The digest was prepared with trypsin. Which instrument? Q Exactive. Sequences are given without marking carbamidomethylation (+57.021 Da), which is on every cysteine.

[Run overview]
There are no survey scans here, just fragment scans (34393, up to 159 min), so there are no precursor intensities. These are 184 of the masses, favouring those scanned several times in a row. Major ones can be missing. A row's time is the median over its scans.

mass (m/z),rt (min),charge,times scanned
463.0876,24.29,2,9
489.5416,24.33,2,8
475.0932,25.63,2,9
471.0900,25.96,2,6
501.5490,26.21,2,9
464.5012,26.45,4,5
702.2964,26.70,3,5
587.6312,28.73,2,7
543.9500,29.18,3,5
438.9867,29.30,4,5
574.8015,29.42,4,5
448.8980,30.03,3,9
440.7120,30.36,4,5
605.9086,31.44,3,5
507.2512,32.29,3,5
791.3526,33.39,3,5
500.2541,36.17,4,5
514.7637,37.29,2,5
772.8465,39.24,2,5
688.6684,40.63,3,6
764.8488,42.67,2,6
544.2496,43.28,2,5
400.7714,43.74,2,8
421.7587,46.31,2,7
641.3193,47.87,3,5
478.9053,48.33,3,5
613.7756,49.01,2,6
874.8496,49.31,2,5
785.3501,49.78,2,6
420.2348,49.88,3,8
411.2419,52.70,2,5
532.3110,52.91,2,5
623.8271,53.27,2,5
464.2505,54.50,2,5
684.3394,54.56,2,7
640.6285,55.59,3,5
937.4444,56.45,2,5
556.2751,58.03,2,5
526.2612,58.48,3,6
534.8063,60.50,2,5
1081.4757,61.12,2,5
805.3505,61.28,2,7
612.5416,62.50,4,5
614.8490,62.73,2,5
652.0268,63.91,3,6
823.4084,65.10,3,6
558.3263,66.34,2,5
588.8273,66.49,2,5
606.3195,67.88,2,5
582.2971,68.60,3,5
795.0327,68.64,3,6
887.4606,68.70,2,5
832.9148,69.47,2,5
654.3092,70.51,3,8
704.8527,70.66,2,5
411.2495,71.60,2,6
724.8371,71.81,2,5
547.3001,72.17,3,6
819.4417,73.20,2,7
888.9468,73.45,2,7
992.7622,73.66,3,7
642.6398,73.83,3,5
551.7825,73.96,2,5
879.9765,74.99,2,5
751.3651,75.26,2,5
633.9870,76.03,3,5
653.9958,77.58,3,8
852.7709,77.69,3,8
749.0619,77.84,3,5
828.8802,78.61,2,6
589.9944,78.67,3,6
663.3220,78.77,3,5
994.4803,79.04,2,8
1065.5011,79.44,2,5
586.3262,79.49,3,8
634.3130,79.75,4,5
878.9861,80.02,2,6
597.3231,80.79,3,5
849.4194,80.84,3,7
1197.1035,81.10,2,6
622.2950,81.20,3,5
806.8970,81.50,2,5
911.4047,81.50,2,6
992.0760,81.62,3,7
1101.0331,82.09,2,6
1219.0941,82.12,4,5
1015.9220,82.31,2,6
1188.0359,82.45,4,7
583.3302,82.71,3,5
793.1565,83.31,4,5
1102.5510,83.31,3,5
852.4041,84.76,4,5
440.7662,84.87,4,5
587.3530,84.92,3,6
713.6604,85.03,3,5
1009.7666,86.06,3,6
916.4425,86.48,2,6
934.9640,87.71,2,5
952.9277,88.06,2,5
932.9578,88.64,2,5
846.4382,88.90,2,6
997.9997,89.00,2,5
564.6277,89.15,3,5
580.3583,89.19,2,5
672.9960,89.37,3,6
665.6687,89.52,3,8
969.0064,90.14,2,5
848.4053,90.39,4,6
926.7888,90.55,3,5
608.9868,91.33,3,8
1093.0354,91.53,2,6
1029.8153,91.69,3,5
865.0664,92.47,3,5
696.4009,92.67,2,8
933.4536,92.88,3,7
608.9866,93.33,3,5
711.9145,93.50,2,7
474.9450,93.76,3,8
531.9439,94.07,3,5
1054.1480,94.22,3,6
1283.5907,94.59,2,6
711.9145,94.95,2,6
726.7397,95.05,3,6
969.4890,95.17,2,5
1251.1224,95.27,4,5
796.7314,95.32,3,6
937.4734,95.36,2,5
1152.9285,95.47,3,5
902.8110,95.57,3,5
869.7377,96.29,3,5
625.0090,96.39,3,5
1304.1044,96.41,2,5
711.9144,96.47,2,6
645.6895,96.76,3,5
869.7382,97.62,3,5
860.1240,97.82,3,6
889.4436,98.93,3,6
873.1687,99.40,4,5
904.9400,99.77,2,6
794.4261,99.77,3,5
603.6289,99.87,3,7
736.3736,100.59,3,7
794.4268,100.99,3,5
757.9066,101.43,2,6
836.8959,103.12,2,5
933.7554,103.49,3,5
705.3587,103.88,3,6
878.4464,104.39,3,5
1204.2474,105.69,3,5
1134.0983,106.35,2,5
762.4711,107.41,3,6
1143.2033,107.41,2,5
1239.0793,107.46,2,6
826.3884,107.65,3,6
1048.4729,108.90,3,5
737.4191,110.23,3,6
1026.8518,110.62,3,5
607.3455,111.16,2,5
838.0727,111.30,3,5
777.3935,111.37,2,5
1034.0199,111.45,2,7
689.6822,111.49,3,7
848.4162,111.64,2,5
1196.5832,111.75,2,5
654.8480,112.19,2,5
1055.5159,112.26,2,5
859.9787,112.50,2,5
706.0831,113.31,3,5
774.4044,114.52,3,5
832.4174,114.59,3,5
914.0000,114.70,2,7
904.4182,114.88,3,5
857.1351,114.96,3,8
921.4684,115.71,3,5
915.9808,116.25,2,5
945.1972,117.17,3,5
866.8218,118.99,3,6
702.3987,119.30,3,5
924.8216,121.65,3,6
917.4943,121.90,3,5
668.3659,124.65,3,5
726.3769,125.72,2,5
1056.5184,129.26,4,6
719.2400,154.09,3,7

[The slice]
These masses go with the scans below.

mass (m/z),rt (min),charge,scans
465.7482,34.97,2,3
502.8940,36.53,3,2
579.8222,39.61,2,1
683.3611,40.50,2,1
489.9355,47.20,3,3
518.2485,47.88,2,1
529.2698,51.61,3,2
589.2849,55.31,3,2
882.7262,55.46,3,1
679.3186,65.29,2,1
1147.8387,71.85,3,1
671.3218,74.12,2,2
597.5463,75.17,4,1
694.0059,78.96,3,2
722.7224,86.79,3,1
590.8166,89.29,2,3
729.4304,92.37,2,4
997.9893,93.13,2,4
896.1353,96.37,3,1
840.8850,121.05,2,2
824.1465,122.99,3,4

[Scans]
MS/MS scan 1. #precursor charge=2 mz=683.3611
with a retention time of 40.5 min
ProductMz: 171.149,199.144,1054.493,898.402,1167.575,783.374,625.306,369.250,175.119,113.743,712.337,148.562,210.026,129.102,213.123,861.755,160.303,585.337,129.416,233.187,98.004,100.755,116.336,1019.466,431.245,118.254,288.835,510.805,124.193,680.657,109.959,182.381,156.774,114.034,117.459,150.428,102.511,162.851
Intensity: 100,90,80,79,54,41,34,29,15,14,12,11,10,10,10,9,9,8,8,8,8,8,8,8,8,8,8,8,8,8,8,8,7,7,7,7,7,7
Sequence: VVLGVDASPHSER, high, 99%
Annotation:
a2 171.149
y1 175.119
b2 199.144
b4 369.250
y5 625.306
y6 712.337
y7 783.374
y8 898.402
y10 1054.493
y11 1167.575

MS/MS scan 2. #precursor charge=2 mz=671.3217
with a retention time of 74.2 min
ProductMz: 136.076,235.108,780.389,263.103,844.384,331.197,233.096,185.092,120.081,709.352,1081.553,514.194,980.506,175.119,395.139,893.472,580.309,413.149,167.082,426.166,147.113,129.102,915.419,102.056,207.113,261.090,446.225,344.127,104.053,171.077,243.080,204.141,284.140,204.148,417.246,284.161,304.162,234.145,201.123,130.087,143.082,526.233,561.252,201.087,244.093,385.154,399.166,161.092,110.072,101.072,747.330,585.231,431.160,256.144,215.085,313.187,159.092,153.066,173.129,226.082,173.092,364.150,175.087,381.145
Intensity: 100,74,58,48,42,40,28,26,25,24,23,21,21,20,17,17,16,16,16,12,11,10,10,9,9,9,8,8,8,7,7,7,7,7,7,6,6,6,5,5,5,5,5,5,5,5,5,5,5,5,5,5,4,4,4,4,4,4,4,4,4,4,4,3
Sequence: EMTSLAEYIER, high, 99%
Annotation:
a1 102.056
immonium M 104.053
immonium Y 136.076
int. AE-CO 173.092
int. SL-CO 173.129
y1 175.119
int. AE 201.087
int. SL 201.123
a2 233.096
b2-H2O 243.080
b2 261.090
y2 304.162
b3-H2O 344.127
int. AEY 364.150
y3 417.246
b4-H2O 431.160
y4 580.309
y5 709.352
y6 780.389
y7 893.472
y8 980.506
y9 1081.553

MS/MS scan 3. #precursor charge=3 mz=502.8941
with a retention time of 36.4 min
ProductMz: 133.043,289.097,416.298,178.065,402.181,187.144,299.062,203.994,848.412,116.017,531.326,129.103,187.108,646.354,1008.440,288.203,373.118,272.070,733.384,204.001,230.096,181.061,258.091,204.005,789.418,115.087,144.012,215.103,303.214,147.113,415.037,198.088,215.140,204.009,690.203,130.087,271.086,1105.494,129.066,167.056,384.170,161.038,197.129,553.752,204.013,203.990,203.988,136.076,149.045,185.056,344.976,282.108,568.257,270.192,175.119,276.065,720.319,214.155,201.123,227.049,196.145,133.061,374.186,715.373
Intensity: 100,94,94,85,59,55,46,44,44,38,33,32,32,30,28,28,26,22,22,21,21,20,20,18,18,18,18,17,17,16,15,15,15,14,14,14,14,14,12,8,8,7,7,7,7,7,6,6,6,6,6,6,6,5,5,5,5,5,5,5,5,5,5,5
Sequence: CQLPCDSDDIRK, high, 99%
Annotation:
y1-H2O 129.103
y1-NH3 130.087
a1 133.043
y1 147.113
int. PC-CO 230.096
int. PC 258.091
int. IR 270.192
b2-H2O 271.086
b2-NH3 272.070
int. CD 276.065
b2 289.097
y2 303.214
int. PCD 373.118
a3 374.186
b3-H2O 384.170
b3 402.181
y3 416.298
y4 531.326
y5 646.354
int. PCDSDD 690.203
y6-H2O 715.373
y6 733.384
y7 848.412
y8 1008.440
y9 1105.494

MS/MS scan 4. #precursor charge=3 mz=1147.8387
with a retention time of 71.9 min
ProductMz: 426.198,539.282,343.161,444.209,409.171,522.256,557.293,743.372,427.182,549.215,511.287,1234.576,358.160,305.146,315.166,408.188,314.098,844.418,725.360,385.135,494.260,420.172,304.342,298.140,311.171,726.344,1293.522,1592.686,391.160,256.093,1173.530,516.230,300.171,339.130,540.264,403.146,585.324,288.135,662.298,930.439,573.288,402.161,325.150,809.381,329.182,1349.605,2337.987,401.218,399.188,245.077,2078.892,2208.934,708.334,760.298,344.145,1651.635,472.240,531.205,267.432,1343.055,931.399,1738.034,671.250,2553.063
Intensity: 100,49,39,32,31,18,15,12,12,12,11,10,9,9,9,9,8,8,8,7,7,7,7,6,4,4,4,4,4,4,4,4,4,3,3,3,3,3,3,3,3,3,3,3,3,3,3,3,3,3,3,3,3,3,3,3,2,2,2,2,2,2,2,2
Sequence: DNLTLWTSETSDKNEDNEDTKVEDIEDSAQ, fairly high, 90%
Annotation:
int. ED 245.077
int. WT 288.135
int. LW 300.171
y3 305.146
int. NLT-H2O 311.171
a3 315.166
b3-H2O 325.150
int. NLT 329.182
b3 343.161
int. VED 344.145
int. EDI 358.160
int. TLW 401.218
y4-H2O 402.161
y4-NH3 403.146
y4 420.172
b4-H2O 426.198
b4-NH3 427.182
b4 444.209
int. KVED 472.240
y5-H2O 531.205
b5-H2O 539.282
b5-NH3 540.264
y5 549.215
b5 557.293
y6 662.298
b6-H2O 725.360
b6-NH3 726.344
b6 743.372
y7-NH3 760.298
b7 844.418
y11 1234.576
y12 1349.605
y14 1592.686
y18 2078.892

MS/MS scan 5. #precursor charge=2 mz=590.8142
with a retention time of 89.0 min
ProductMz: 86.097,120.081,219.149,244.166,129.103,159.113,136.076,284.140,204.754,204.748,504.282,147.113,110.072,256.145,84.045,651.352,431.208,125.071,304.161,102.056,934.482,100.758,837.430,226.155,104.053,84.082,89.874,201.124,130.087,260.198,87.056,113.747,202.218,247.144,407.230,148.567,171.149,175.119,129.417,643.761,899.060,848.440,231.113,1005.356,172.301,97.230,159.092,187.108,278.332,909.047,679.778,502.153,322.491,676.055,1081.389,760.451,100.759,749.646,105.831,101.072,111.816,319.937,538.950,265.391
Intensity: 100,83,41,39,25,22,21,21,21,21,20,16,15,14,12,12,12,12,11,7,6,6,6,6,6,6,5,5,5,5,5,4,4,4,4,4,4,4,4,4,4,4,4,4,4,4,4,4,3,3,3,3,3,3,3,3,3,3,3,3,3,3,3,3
Sequence: FVPWFPYPK, high, 99%
Annotation:
immonium K-NH3 84.082
immonium F 120.081
y1-H2O 129.103
y1-NH3 130.087
immonium Y 136.076
y1 147.113
immonium W 159.092
a2 219.149
y2-H2O 226.155
y2 244.166
b2 247.144
y3 407.230
int. PWF 431.208
y4 504.282
y5 651.352
y6 837.430
y7 934.482

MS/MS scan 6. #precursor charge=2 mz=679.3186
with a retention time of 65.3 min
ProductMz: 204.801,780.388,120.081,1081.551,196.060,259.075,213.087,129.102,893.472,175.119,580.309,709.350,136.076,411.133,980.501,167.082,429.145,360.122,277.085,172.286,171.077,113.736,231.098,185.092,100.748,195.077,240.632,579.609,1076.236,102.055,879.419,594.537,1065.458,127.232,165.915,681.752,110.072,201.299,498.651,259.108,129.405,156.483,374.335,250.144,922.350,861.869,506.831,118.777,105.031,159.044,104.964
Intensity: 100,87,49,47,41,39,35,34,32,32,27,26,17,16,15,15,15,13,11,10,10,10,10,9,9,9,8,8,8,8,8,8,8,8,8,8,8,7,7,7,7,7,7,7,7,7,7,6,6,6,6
Compared with scan 2, the neutral mass is about 15.99 Da heavier. The peaks in common include that scan's y1, y4, y5, y6, y7, y8 and y9. Shifted by that mass: that scan's b2 to 277.085.
Sequence: EM(ox)TSLAEYIER, high, 99%
Annotation:
a1 102.055
immonium Y 136.076
y1 175.119
b2-CH4SO 213.087
b2-H2O 259.075
b2 277.085
b3-H2O 360.122
y4 580.309
y5 709.350
y6 780.388
y7 893.472
y8 980.501
y9 1081.551

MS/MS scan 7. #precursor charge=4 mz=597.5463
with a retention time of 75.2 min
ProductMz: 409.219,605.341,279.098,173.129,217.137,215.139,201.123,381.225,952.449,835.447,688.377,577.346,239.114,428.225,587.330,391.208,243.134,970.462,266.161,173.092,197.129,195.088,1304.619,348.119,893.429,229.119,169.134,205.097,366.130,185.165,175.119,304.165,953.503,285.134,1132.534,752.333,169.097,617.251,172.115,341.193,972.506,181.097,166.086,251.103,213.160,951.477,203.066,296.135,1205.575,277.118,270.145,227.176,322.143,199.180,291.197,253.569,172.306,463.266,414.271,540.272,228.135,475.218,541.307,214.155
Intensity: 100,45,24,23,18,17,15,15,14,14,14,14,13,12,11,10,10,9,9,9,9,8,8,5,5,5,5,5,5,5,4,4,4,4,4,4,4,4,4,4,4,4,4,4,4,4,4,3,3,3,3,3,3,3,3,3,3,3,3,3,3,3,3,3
Sequence: HTGLPVYDSITACHFFISGHK, high, 99%
Annotation:
int. PV-CO 169.134
int. TA 173.092
int. SI-CO 173.129
int. GH 195.088
int. PV 197.129
int. SI 201.123
int. DS 203.066
int. IT 215.139
b2 239.114
int. YD-CO 251.103
y2-H2O 266.161
int. YD 279.098
int. HF 285.134
b3 296.135
y3 341.193
int. YDS-H2O 348.119
int. YDS 366.130
a4 381.225
b4-H2O 391.208
b4 409.219
y4 428.225
int. PVYD 475.218
y5 541.307
a6 577.346
b6-H2O 587.330
b6 605.341
y6 688.377
y7 835.447
b9-H2O 952.449
b9 970.462
y8 972.506
y9 1132.534
y11 1304.619

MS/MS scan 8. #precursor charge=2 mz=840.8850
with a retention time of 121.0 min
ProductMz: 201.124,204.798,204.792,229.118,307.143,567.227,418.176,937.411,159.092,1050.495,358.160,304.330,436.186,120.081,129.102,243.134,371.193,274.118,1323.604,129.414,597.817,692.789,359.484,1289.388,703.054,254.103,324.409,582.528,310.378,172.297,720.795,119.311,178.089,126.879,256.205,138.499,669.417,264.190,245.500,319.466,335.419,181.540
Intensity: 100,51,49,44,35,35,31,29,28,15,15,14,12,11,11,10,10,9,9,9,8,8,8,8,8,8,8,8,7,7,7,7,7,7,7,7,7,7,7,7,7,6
Sequence: DLESWIEQLMECK, high, 99%
Annotation:
y1-H2O 129.102
immonium W 159.092
a2 201.124
b2 229.118
int. LE 243.134
int. SW 274.118
y2 307.143
b3 358.160
int. IEQ 371.193
y3-H2O 418.176
y3 436.186
y4 567.227
y7 937.411
y8 1050.495
y10 1323.604

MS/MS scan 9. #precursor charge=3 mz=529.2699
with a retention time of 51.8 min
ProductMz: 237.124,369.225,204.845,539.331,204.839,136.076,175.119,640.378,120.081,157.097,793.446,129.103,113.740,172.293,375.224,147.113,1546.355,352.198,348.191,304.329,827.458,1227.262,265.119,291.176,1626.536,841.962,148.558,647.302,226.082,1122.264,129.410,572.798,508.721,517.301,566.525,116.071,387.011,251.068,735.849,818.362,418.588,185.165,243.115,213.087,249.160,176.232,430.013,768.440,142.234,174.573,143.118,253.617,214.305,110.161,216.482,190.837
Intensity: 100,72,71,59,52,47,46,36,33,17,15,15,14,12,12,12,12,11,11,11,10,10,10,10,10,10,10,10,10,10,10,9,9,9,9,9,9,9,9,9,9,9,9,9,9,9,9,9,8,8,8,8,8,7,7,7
Sequence: MRDLMGNQTGLPPR, fairly high, 90%
Annotation:
y1 175.119
y3-NH3 352.198
y3 369.225
y5 539.331
y6 640.378
b5 647.302
y7 768.440
b7 818.362

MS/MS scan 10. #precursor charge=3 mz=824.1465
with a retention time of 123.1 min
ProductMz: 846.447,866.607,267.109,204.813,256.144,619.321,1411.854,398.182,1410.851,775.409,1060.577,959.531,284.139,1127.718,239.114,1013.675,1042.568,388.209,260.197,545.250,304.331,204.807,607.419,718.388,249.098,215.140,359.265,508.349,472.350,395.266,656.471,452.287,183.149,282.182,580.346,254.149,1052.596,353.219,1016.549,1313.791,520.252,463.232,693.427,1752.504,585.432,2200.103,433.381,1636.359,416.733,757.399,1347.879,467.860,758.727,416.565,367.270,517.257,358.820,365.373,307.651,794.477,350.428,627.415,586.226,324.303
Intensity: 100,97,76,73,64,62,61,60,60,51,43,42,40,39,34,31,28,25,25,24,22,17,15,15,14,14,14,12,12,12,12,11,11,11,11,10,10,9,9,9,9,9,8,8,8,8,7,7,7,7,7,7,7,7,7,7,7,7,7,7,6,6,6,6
Sequence: HEPVGVVGAITPWNFPLALLVLK, high, 99%
Annotation:
int. IT 215.140
a2 239.114
b2-H2O 249.098
int. PVG 254.149
int. PW-CO 256.144
y2 260.197
b2 267.109
int. PLA 282.182
int. PW 284.139
int. PVGV 353.219
y3 359.265
b8^2 388.209
int. PLAL 395.266
int. PWN 398.182
int. PVGVV 452.287
b4 463.232
y4 472.350
int. PLALL 508.349
b5 520.252
int. PWNF 545.250
y5 585.432
int. PLALLV 607.419
b6 619.321
y6 656.471
b7 718.388
b8-H2O 757.399
b8 775.409
b9 846.447
y8 866.607
b10 959.531
y9 1013.675
b11-H2O 1042.568
b11 1060.577
y10 1127.718
y11 1313.791
y12 1410.851
y12+i 1411.854

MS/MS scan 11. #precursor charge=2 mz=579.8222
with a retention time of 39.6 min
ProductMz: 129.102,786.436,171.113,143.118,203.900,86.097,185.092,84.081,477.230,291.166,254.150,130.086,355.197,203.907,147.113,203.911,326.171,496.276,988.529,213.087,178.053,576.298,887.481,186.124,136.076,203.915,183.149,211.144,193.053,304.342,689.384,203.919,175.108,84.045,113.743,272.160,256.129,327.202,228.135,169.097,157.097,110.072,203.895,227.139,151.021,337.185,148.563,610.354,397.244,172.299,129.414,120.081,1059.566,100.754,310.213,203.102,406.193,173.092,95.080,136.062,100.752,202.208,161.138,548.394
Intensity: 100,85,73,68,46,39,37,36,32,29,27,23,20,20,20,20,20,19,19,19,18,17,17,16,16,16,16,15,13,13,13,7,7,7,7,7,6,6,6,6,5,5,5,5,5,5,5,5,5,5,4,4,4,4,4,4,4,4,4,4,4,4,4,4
Sequence: VATTPLVADGSK, high, 99%
Annotation:
immonium K-NH3 84.081
immonium L/I 86.097
y1-H2O 129.102
y1-NH3 130.086
a2 143.118
y1 147.113
b2 171.113
int. AT 173.092
int. TT-CO 175.108
int. PL-CO 183.149
int. TT-H2O 185.092
int. TT 203.102
int. PL 211.144
b3-H2O 254.150
b3 272.160
y3 291.166
int. PLV 310.213
b4-H2O 355.197
y4 406.193
y5 477.230
int. PLVAD 496.276
y6 576.298
y7 689.384
y8 786.436
y9 887.481
y10 988.529
y11 1059.566

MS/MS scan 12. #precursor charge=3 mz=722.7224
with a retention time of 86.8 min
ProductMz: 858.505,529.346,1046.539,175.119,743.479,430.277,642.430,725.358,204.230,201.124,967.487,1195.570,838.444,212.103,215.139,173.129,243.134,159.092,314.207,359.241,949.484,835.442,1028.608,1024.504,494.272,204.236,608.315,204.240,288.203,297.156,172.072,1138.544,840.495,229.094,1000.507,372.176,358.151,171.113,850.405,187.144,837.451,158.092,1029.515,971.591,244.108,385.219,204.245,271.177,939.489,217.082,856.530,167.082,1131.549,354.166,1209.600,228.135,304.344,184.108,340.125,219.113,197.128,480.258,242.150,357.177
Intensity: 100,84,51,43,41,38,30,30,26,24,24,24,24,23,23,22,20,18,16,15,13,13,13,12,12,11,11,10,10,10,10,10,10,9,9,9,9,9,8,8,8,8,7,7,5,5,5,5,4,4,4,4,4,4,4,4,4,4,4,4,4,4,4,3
Sequence: LDRPNELEGNGLDTLVAAIR, high, 99%
Annotation:
y1-NH3 158.092
int. GL 171.113
int. GN 172.072
y1 175.119
b3-H2O^2 184.108
int. TL-CO 187.144
int. TL-H2O 197.128
a2 201.124
int. PN 212.103
int. TL 215.139
int. DT 217.082
int. GNG 229.094
int. VAA 242.150
int. EL 243.134
y2-NH3 271.177
y2 288.203
int. TLV 314.207
int. ELE-H2O 354.166
int. NEL 357.177
y3 359.241
int. ELE 372.176
b3 385.219
y4 430.277
y5 529.346
y6 642.430
b6 725.358
y7 743.479
b7 838.444
y8-H2O 840.495
y8 858.505
a8 939.489
b8 967.487
y9 971.591
b9 1024.504
y10 1028.608
b10 1138.544
b11 1195.570

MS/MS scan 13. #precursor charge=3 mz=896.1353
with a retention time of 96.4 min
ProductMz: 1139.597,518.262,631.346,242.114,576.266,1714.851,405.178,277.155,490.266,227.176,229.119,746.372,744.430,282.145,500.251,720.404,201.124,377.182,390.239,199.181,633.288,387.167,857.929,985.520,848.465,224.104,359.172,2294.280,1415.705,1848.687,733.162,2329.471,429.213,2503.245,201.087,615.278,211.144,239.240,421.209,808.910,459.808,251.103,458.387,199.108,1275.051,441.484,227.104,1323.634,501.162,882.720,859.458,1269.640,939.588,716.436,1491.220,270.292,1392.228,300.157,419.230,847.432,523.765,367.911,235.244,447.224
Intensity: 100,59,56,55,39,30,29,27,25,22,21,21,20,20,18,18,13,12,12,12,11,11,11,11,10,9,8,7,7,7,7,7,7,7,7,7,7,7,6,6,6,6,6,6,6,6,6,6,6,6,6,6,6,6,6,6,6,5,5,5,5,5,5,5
Sequence: LDPGSYLIIPTTFEPGHQGEFIVR, fairly high, 90%
Annotation:
a2 201.124
int. PGS-H2O 224.104
b2 229.119
int. PGS 242.114
int. PTT-H2O 282.145
int. PTT 300.157
int. YLI 390.239
int. PGSY 405.178
int. GSYL 421.209
int. PTTF 447.224
int. PGSYL 518.262
int. PTTFE 576.266
b6-H2O 615.278
int. PGSYLI 631.346
b6 633.288
y6 720.404
b7 746.372
y7 848.465
y15^2 857.929
b8 859.458
y8 985.520
y10 1139.597
y12 1415.705
y15 1714.851

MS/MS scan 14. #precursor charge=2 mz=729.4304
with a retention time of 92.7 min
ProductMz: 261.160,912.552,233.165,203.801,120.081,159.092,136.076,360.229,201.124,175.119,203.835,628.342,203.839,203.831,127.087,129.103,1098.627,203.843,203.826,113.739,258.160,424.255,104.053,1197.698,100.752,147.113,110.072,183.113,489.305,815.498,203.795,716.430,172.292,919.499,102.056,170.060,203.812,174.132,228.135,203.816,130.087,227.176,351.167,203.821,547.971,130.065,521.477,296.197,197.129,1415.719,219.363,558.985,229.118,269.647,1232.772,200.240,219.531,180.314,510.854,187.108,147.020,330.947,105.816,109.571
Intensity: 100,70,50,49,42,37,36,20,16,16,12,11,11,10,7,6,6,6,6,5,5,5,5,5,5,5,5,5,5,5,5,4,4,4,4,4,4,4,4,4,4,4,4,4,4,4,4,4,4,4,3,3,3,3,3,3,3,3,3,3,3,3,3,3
Sequence: IFVWPVVQTLQK, high, 99%
Annotation:
immonium F 120.081
y1-H2O 129.103
y1-NH3 130.087
y1 147.113
immonium W 159.092
int. PV 197.129
int. VQ 228.135
a2 233.165
b2 261.160
int. PVV 296.197
b3 360.229
int. PVVQ 424.255
y4 489.305
y6 716.430
y7 815.498
y8 912.552
y9 1098.627
y10 1197.698

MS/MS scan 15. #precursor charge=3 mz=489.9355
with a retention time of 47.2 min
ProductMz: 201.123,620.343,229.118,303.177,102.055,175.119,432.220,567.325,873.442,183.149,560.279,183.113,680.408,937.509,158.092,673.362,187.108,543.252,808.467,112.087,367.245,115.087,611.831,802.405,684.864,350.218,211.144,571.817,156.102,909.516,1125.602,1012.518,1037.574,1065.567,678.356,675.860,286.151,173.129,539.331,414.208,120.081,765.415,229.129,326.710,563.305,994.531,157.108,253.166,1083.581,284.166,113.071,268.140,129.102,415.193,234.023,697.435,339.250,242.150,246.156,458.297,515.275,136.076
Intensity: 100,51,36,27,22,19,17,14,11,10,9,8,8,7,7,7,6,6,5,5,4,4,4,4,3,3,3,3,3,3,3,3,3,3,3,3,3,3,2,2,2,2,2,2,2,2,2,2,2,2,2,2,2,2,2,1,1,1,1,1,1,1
Sequence: no reliable match

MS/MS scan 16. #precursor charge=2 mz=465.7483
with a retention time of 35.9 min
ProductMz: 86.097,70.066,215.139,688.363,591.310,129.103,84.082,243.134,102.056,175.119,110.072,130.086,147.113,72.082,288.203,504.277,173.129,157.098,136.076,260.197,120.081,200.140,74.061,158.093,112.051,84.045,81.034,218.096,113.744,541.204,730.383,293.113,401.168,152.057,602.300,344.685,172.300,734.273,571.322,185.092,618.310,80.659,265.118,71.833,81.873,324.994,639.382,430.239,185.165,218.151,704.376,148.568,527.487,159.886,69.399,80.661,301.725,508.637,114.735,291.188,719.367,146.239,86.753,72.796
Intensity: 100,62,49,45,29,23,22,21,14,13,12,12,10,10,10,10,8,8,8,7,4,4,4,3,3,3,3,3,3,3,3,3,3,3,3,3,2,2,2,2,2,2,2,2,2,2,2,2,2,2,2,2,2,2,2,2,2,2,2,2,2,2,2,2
Sequence: LEPSSELR, medium, 70%
Annotation:
immonium P 70.066
immonium E-H2O 84.045
immonium L/I 86.097
immonium E 102.056
int. PS-CO 157.098
y1-NH3 158.093
y1 175.119
int. PS 185.092
a2 215.139
b2 243.134
y2 288.203
y6^2 344.685
int. EPSS 401.168
y4 504.277
y5 591.310
y6 688.363

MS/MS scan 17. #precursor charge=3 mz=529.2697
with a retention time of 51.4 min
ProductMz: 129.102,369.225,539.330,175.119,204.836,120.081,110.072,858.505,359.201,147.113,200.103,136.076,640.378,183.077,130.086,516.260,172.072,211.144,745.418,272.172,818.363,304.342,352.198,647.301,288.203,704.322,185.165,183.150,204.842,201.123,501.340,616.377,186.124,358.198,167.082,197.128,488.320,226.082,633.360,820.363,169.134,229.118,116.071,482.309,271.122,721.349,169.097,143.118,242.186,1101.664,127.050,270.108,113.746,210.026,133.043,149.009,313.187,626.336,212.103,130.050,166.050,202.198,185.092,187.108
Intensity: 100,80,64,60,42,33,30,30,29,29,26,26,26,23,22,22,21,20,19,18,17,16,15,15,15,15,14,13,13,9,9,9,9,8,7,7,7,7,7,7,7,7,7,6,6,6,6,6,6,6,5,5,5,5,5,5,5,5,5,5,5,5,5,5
Same precursor as scan 9 and at about the same time. Shared peaks include that scan's b5, b7, y1, y3, y5 and y6.
Sequence: MRDLMGNQTGLPPR, high, 99%
Annotation:
y1 175.119
b2-NH3 271.122
y2 272.172
y3-NH3 352.198
y3 369.225
y4 482.309
b4 516.260
y5 539.330
y6 640.378
b5 647.301
b6 704.322
b7 818.363

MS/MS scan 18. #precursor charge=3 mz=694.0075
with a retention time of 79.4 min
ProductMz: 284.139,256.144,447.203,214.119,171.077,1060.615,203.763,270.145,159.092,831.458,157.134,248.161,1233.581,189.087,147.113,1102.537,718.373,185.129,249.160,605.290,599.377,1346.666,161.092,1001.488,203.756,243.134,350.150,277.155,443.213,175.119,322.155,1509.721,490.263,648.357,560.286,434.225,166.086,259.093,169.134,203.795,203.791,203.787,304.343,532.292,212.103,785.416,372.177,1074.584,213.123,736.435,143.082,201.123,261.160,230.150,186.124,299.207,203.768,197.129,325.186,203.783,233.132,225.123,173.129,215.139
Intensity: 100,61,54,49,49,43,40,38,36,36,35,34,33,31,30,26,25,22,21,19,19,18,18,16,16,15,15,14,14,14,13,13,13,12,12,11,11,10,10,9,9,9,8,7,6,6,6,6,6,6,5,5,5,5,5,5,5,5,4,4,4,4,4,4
Sequence: STVPWYIMTSEHTLGETK, high, 99%
Annotation:
y1 147.113
immonium W 159.092
a2 161.092
b2-H2O 171.077
b2 189.087
y2-H2O 230.150
y2 248.161
b3-H2O 270.145
y4 434.225
int. PWY 447.203
int. PWYI 560.286
y6 648.357
y7 785.416
y9 1001.488
y10 1102.537
y11 1233.581
y12 1346.666
y13 1509.721

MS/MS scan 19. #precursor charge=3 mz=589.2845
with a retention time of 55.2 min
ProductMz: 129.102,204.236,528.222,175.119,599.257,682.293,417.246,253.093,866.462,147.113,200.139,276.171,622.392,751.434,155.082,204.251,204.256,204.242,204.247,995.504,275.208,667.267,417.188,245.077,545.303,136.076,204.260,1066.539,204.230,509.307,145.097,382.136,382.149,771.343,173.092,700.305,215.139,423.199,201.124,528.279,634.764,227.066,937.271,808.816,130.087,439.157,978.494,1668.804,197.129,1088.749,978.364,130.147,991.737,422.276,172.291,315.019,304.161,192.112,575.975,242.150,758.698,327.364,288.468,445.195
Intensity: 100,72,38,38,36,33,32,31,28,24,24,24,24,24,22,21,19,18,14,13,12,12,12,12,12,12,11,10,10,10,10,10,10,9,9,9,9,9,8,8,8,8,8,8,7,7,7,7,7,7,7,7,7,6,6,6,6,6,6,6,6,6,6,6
Sequence: HDFQATAEDELSFKK, high, 99%
Annotation:
y1-H2O 129.102
y1-NH3 130.087
y1 147.113
b2 253.093
y2 275.208
b3-H2O 382.149
y3 422.276
int. DELS 445.195
y4 509.307
b4 528.222
b5 599.257
y5 622.392
b6-H2O 682.293
b6 700.305
y6 751.434
b7 771.343
y7 866.462
y8 995.504
y9 1066.539

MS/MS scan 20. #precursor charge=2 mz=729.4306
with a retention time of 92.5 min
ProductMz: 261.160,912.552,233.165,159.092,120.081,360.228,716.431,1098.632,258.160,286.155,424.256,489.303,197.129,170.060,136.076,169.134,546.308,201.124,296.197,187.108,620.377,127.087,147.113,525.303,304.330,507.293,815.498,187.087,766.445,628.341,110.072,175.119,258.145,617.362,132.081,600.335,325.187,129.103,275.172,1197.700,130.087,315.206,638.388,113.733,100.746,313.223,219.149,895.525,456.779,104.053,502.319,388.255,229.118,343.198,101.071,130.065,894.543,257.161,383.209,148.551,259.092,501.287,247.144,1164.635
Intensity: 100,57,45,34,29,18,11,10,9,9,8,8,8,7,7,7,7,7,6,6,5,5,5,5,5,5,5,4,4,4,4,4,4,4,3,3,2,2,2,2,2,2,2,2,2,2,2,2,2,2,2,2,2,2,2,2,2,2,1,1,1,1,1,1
Same precursor as scan 14 and at about the same time. Recurring here: that scan's b3, y1, y4, y6, y7, y8, y9 and y10.
Sequence: IFVWPVVQTLQK, high, 99%
Annotation:
immonium Q 101.071
immonium F 120.081
y1-H2O 129.103
y1-NH3 130.087
y1 147.113
immonium W 159.092
int. PV-CO 169.134
int. PV 197.129
int. FV-CO 219.149
a2 233.165
int. FV 247.144
y2-H2O 257.161
y2-NH3 258.145
int. VW-CO 258.160
b2 261.160
y2 275.172
int. VW 286.155
int. PVV 296.197
int. QTL-H2O 325.187
int. QTL 343.198
b3 360.228
int. VWP 383.209
y3 388.255
int. PVVQ 424.256
y8^2 456.779
y4 489.303
int. PVVQT 525.303
b4 546.308
y5-NH3 600.335
y5 617.362
int. PVVQTL 638.388
y6 716.431
y7 815.498
y8-H2O 894.543
y8-NH3 895.525
y8 912.552
y9 1098.632
y10 1197.700

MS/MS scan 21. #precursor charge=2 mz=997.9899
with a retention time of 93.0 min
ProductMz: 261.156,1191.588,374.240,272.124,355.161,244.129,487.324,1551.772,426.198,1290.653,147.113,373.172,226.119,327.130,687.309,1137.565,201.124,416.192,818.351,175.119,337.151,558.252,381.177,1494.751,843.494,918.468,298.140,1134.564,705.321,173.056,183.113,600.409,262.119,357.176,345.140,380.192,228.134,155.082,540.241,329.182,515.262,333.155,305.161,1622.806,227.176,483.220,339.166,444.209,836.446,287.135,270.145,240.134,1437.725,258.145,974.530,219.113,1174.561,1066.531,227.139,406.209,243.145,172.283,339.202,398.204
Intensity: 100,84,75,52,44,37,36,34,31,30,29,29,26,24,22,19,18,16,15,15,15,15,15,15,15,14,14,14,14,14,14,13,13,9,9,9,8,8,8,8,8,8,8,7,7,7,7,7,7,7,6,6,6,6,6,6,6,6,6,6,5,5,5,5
Sequence: DGVTAGGFVGCMNELIINK, medium, 75%
Annotation:
y1 147.113
b2 173.056
int. VT-H2O 183.113
int. VT 201.124
int. LI 227.176
int. IN 228.134
int. GVT-H2O 240.134
y2-H2O 243.145
a3 244.129
int. GVT 258.145
y2 261.156
int. GGF 262.119
b3 272.124
int. TAGG 287.135
int. GVTA 329.182
int. AGGF 333.155
int. NEL-H2O 339.166
b4-H2O 355.161
int. NEL 357.176
b4 373.172
y3 374.240
b5-H2O 426.198
b5 444.209
b6-H2O 483.220
y4 487.324
b7-H2O 540.241
b7 558.252
y5 600.409
b8-H2O 687.309
b8 705.321
y7 843.494
y8 974.530
y9 1134.564
y10-NH3 1174.561
y10 1191.588
y11 1290.653
y12 1437.725
y13 1494.751
y14 1551.772
y15 1622.806

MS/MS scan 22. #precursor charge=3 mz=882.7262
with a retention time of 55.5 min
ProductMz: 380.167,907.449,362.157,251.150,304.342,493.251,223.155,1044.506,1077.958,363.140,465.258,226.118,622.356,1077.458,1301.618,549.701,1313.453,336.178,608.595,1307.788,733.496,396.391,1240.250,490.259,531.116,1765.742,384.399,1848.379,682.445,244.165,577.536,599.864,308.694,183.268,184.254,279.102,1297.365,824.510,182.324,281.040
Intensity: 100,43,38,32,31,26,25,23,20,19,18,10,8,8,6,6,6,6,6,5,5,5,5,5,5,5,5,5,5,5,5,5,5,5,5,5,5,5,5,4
Sequence: NQHIPQYCGSCWAHGTTSALSDR, fairly high, 90%
Annotation:
int. HI-CO 223.155
int. PQ 226.118
int. HI 251.150
b3-H2O 362.157
b3-NH3 363.140
b3 380.167
a4 465.258
y4 490.259
b4 493.251
y9 907.449
y10 1044.506
y19^2 1077.458
y12 1301.618
y16 1765.742

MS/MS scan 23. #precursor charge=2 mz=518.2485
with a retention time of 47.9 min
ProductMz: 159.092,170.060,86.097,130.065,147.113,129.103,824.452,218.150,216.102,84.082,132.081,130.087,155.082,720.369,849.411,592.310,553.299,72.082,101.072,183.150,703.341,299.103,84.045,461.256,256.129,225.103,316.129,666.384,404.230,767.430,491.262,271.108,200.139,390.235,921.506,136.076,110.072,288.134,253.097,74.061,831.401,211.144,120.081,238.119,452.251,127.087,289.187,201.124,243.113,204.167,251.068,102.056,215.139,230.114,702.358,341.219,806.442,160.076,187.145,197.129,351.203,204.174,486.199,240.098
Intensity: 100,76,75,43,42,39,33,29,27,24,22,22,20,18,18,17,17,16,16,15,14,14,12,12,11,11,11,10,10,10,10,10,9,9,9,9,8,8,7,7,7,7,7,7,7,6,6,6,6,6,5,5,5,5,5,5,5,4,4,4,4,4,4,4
Sequence: WEQTSWAK, high, 99%
Annotation:
immonium T 74.061
immonium E-H2O 84.045
immonium K-NH3 84.082
immonium Q 101.072
immonium E 102.056
y1-H2O 129.103
y1-NH3 130.087
y1 147.113
immonium W 159.092
y2-H2O 200.139
y2-NH3 201.124
y2 218.150
a2 288.134
b2 316.129
y3 404.230
y4 491.262
y5 592.310
y6-H2O 702.358
y6-NH3 703.341
y6 720.369
y7-H2O 831.401
y7 849.411
Probably co-isolated: LPGTIYTAAK (2+), giving b2 211.144, y3 289.187, y4 390.235, y5 553.299, y6 666.384, y7 767.430, y8 824.452, y9 921.506

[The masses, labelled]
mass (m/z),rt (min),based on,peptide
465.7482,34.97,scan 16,LEPSSELR (uncertain)
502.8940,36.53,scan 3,CQLPCDSDDIRK
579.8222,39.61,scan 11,VATTPLVADGSK
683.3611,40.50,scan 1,VVLGVDASPHSER
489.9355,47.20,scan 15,no label
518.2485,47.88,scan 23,WEQTSWAK
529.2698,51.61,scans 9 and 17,MRDLMGNQTGLPPR
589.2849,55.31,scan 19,HDFQATAEDELSFKK
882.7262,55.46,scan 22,NQHIPQYCGSCWAHGTTSALSDR
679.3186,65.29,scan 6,EM(ox)TSLAEYIER
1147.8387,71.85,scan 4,DNLTLWTSETSDKNEDNEDTKVEDIEDSAQ
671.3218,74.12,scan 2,EMTSLAEYIER
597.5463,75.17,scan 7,HTGLPVYDSITACHFFISGHK
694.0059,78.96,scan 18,STVPWYIMTSEHTLGETK
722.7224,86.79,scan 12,LDRPNELEGNGLDTLVAAIR
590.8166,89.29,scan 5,FVPWFPYPK
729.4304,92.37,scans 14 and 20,IFVWPVVQTLQK
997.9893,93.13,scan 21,DGVTAGGFVGCMNELIINK (uncertain)
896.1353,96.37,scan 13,LDPGSYLIIPTTFEPGHQGEFIVR
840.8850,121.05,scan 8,DLESWIEQLMECK
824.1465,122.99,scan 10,HEPVGVVGAITPWNFPLALLVLK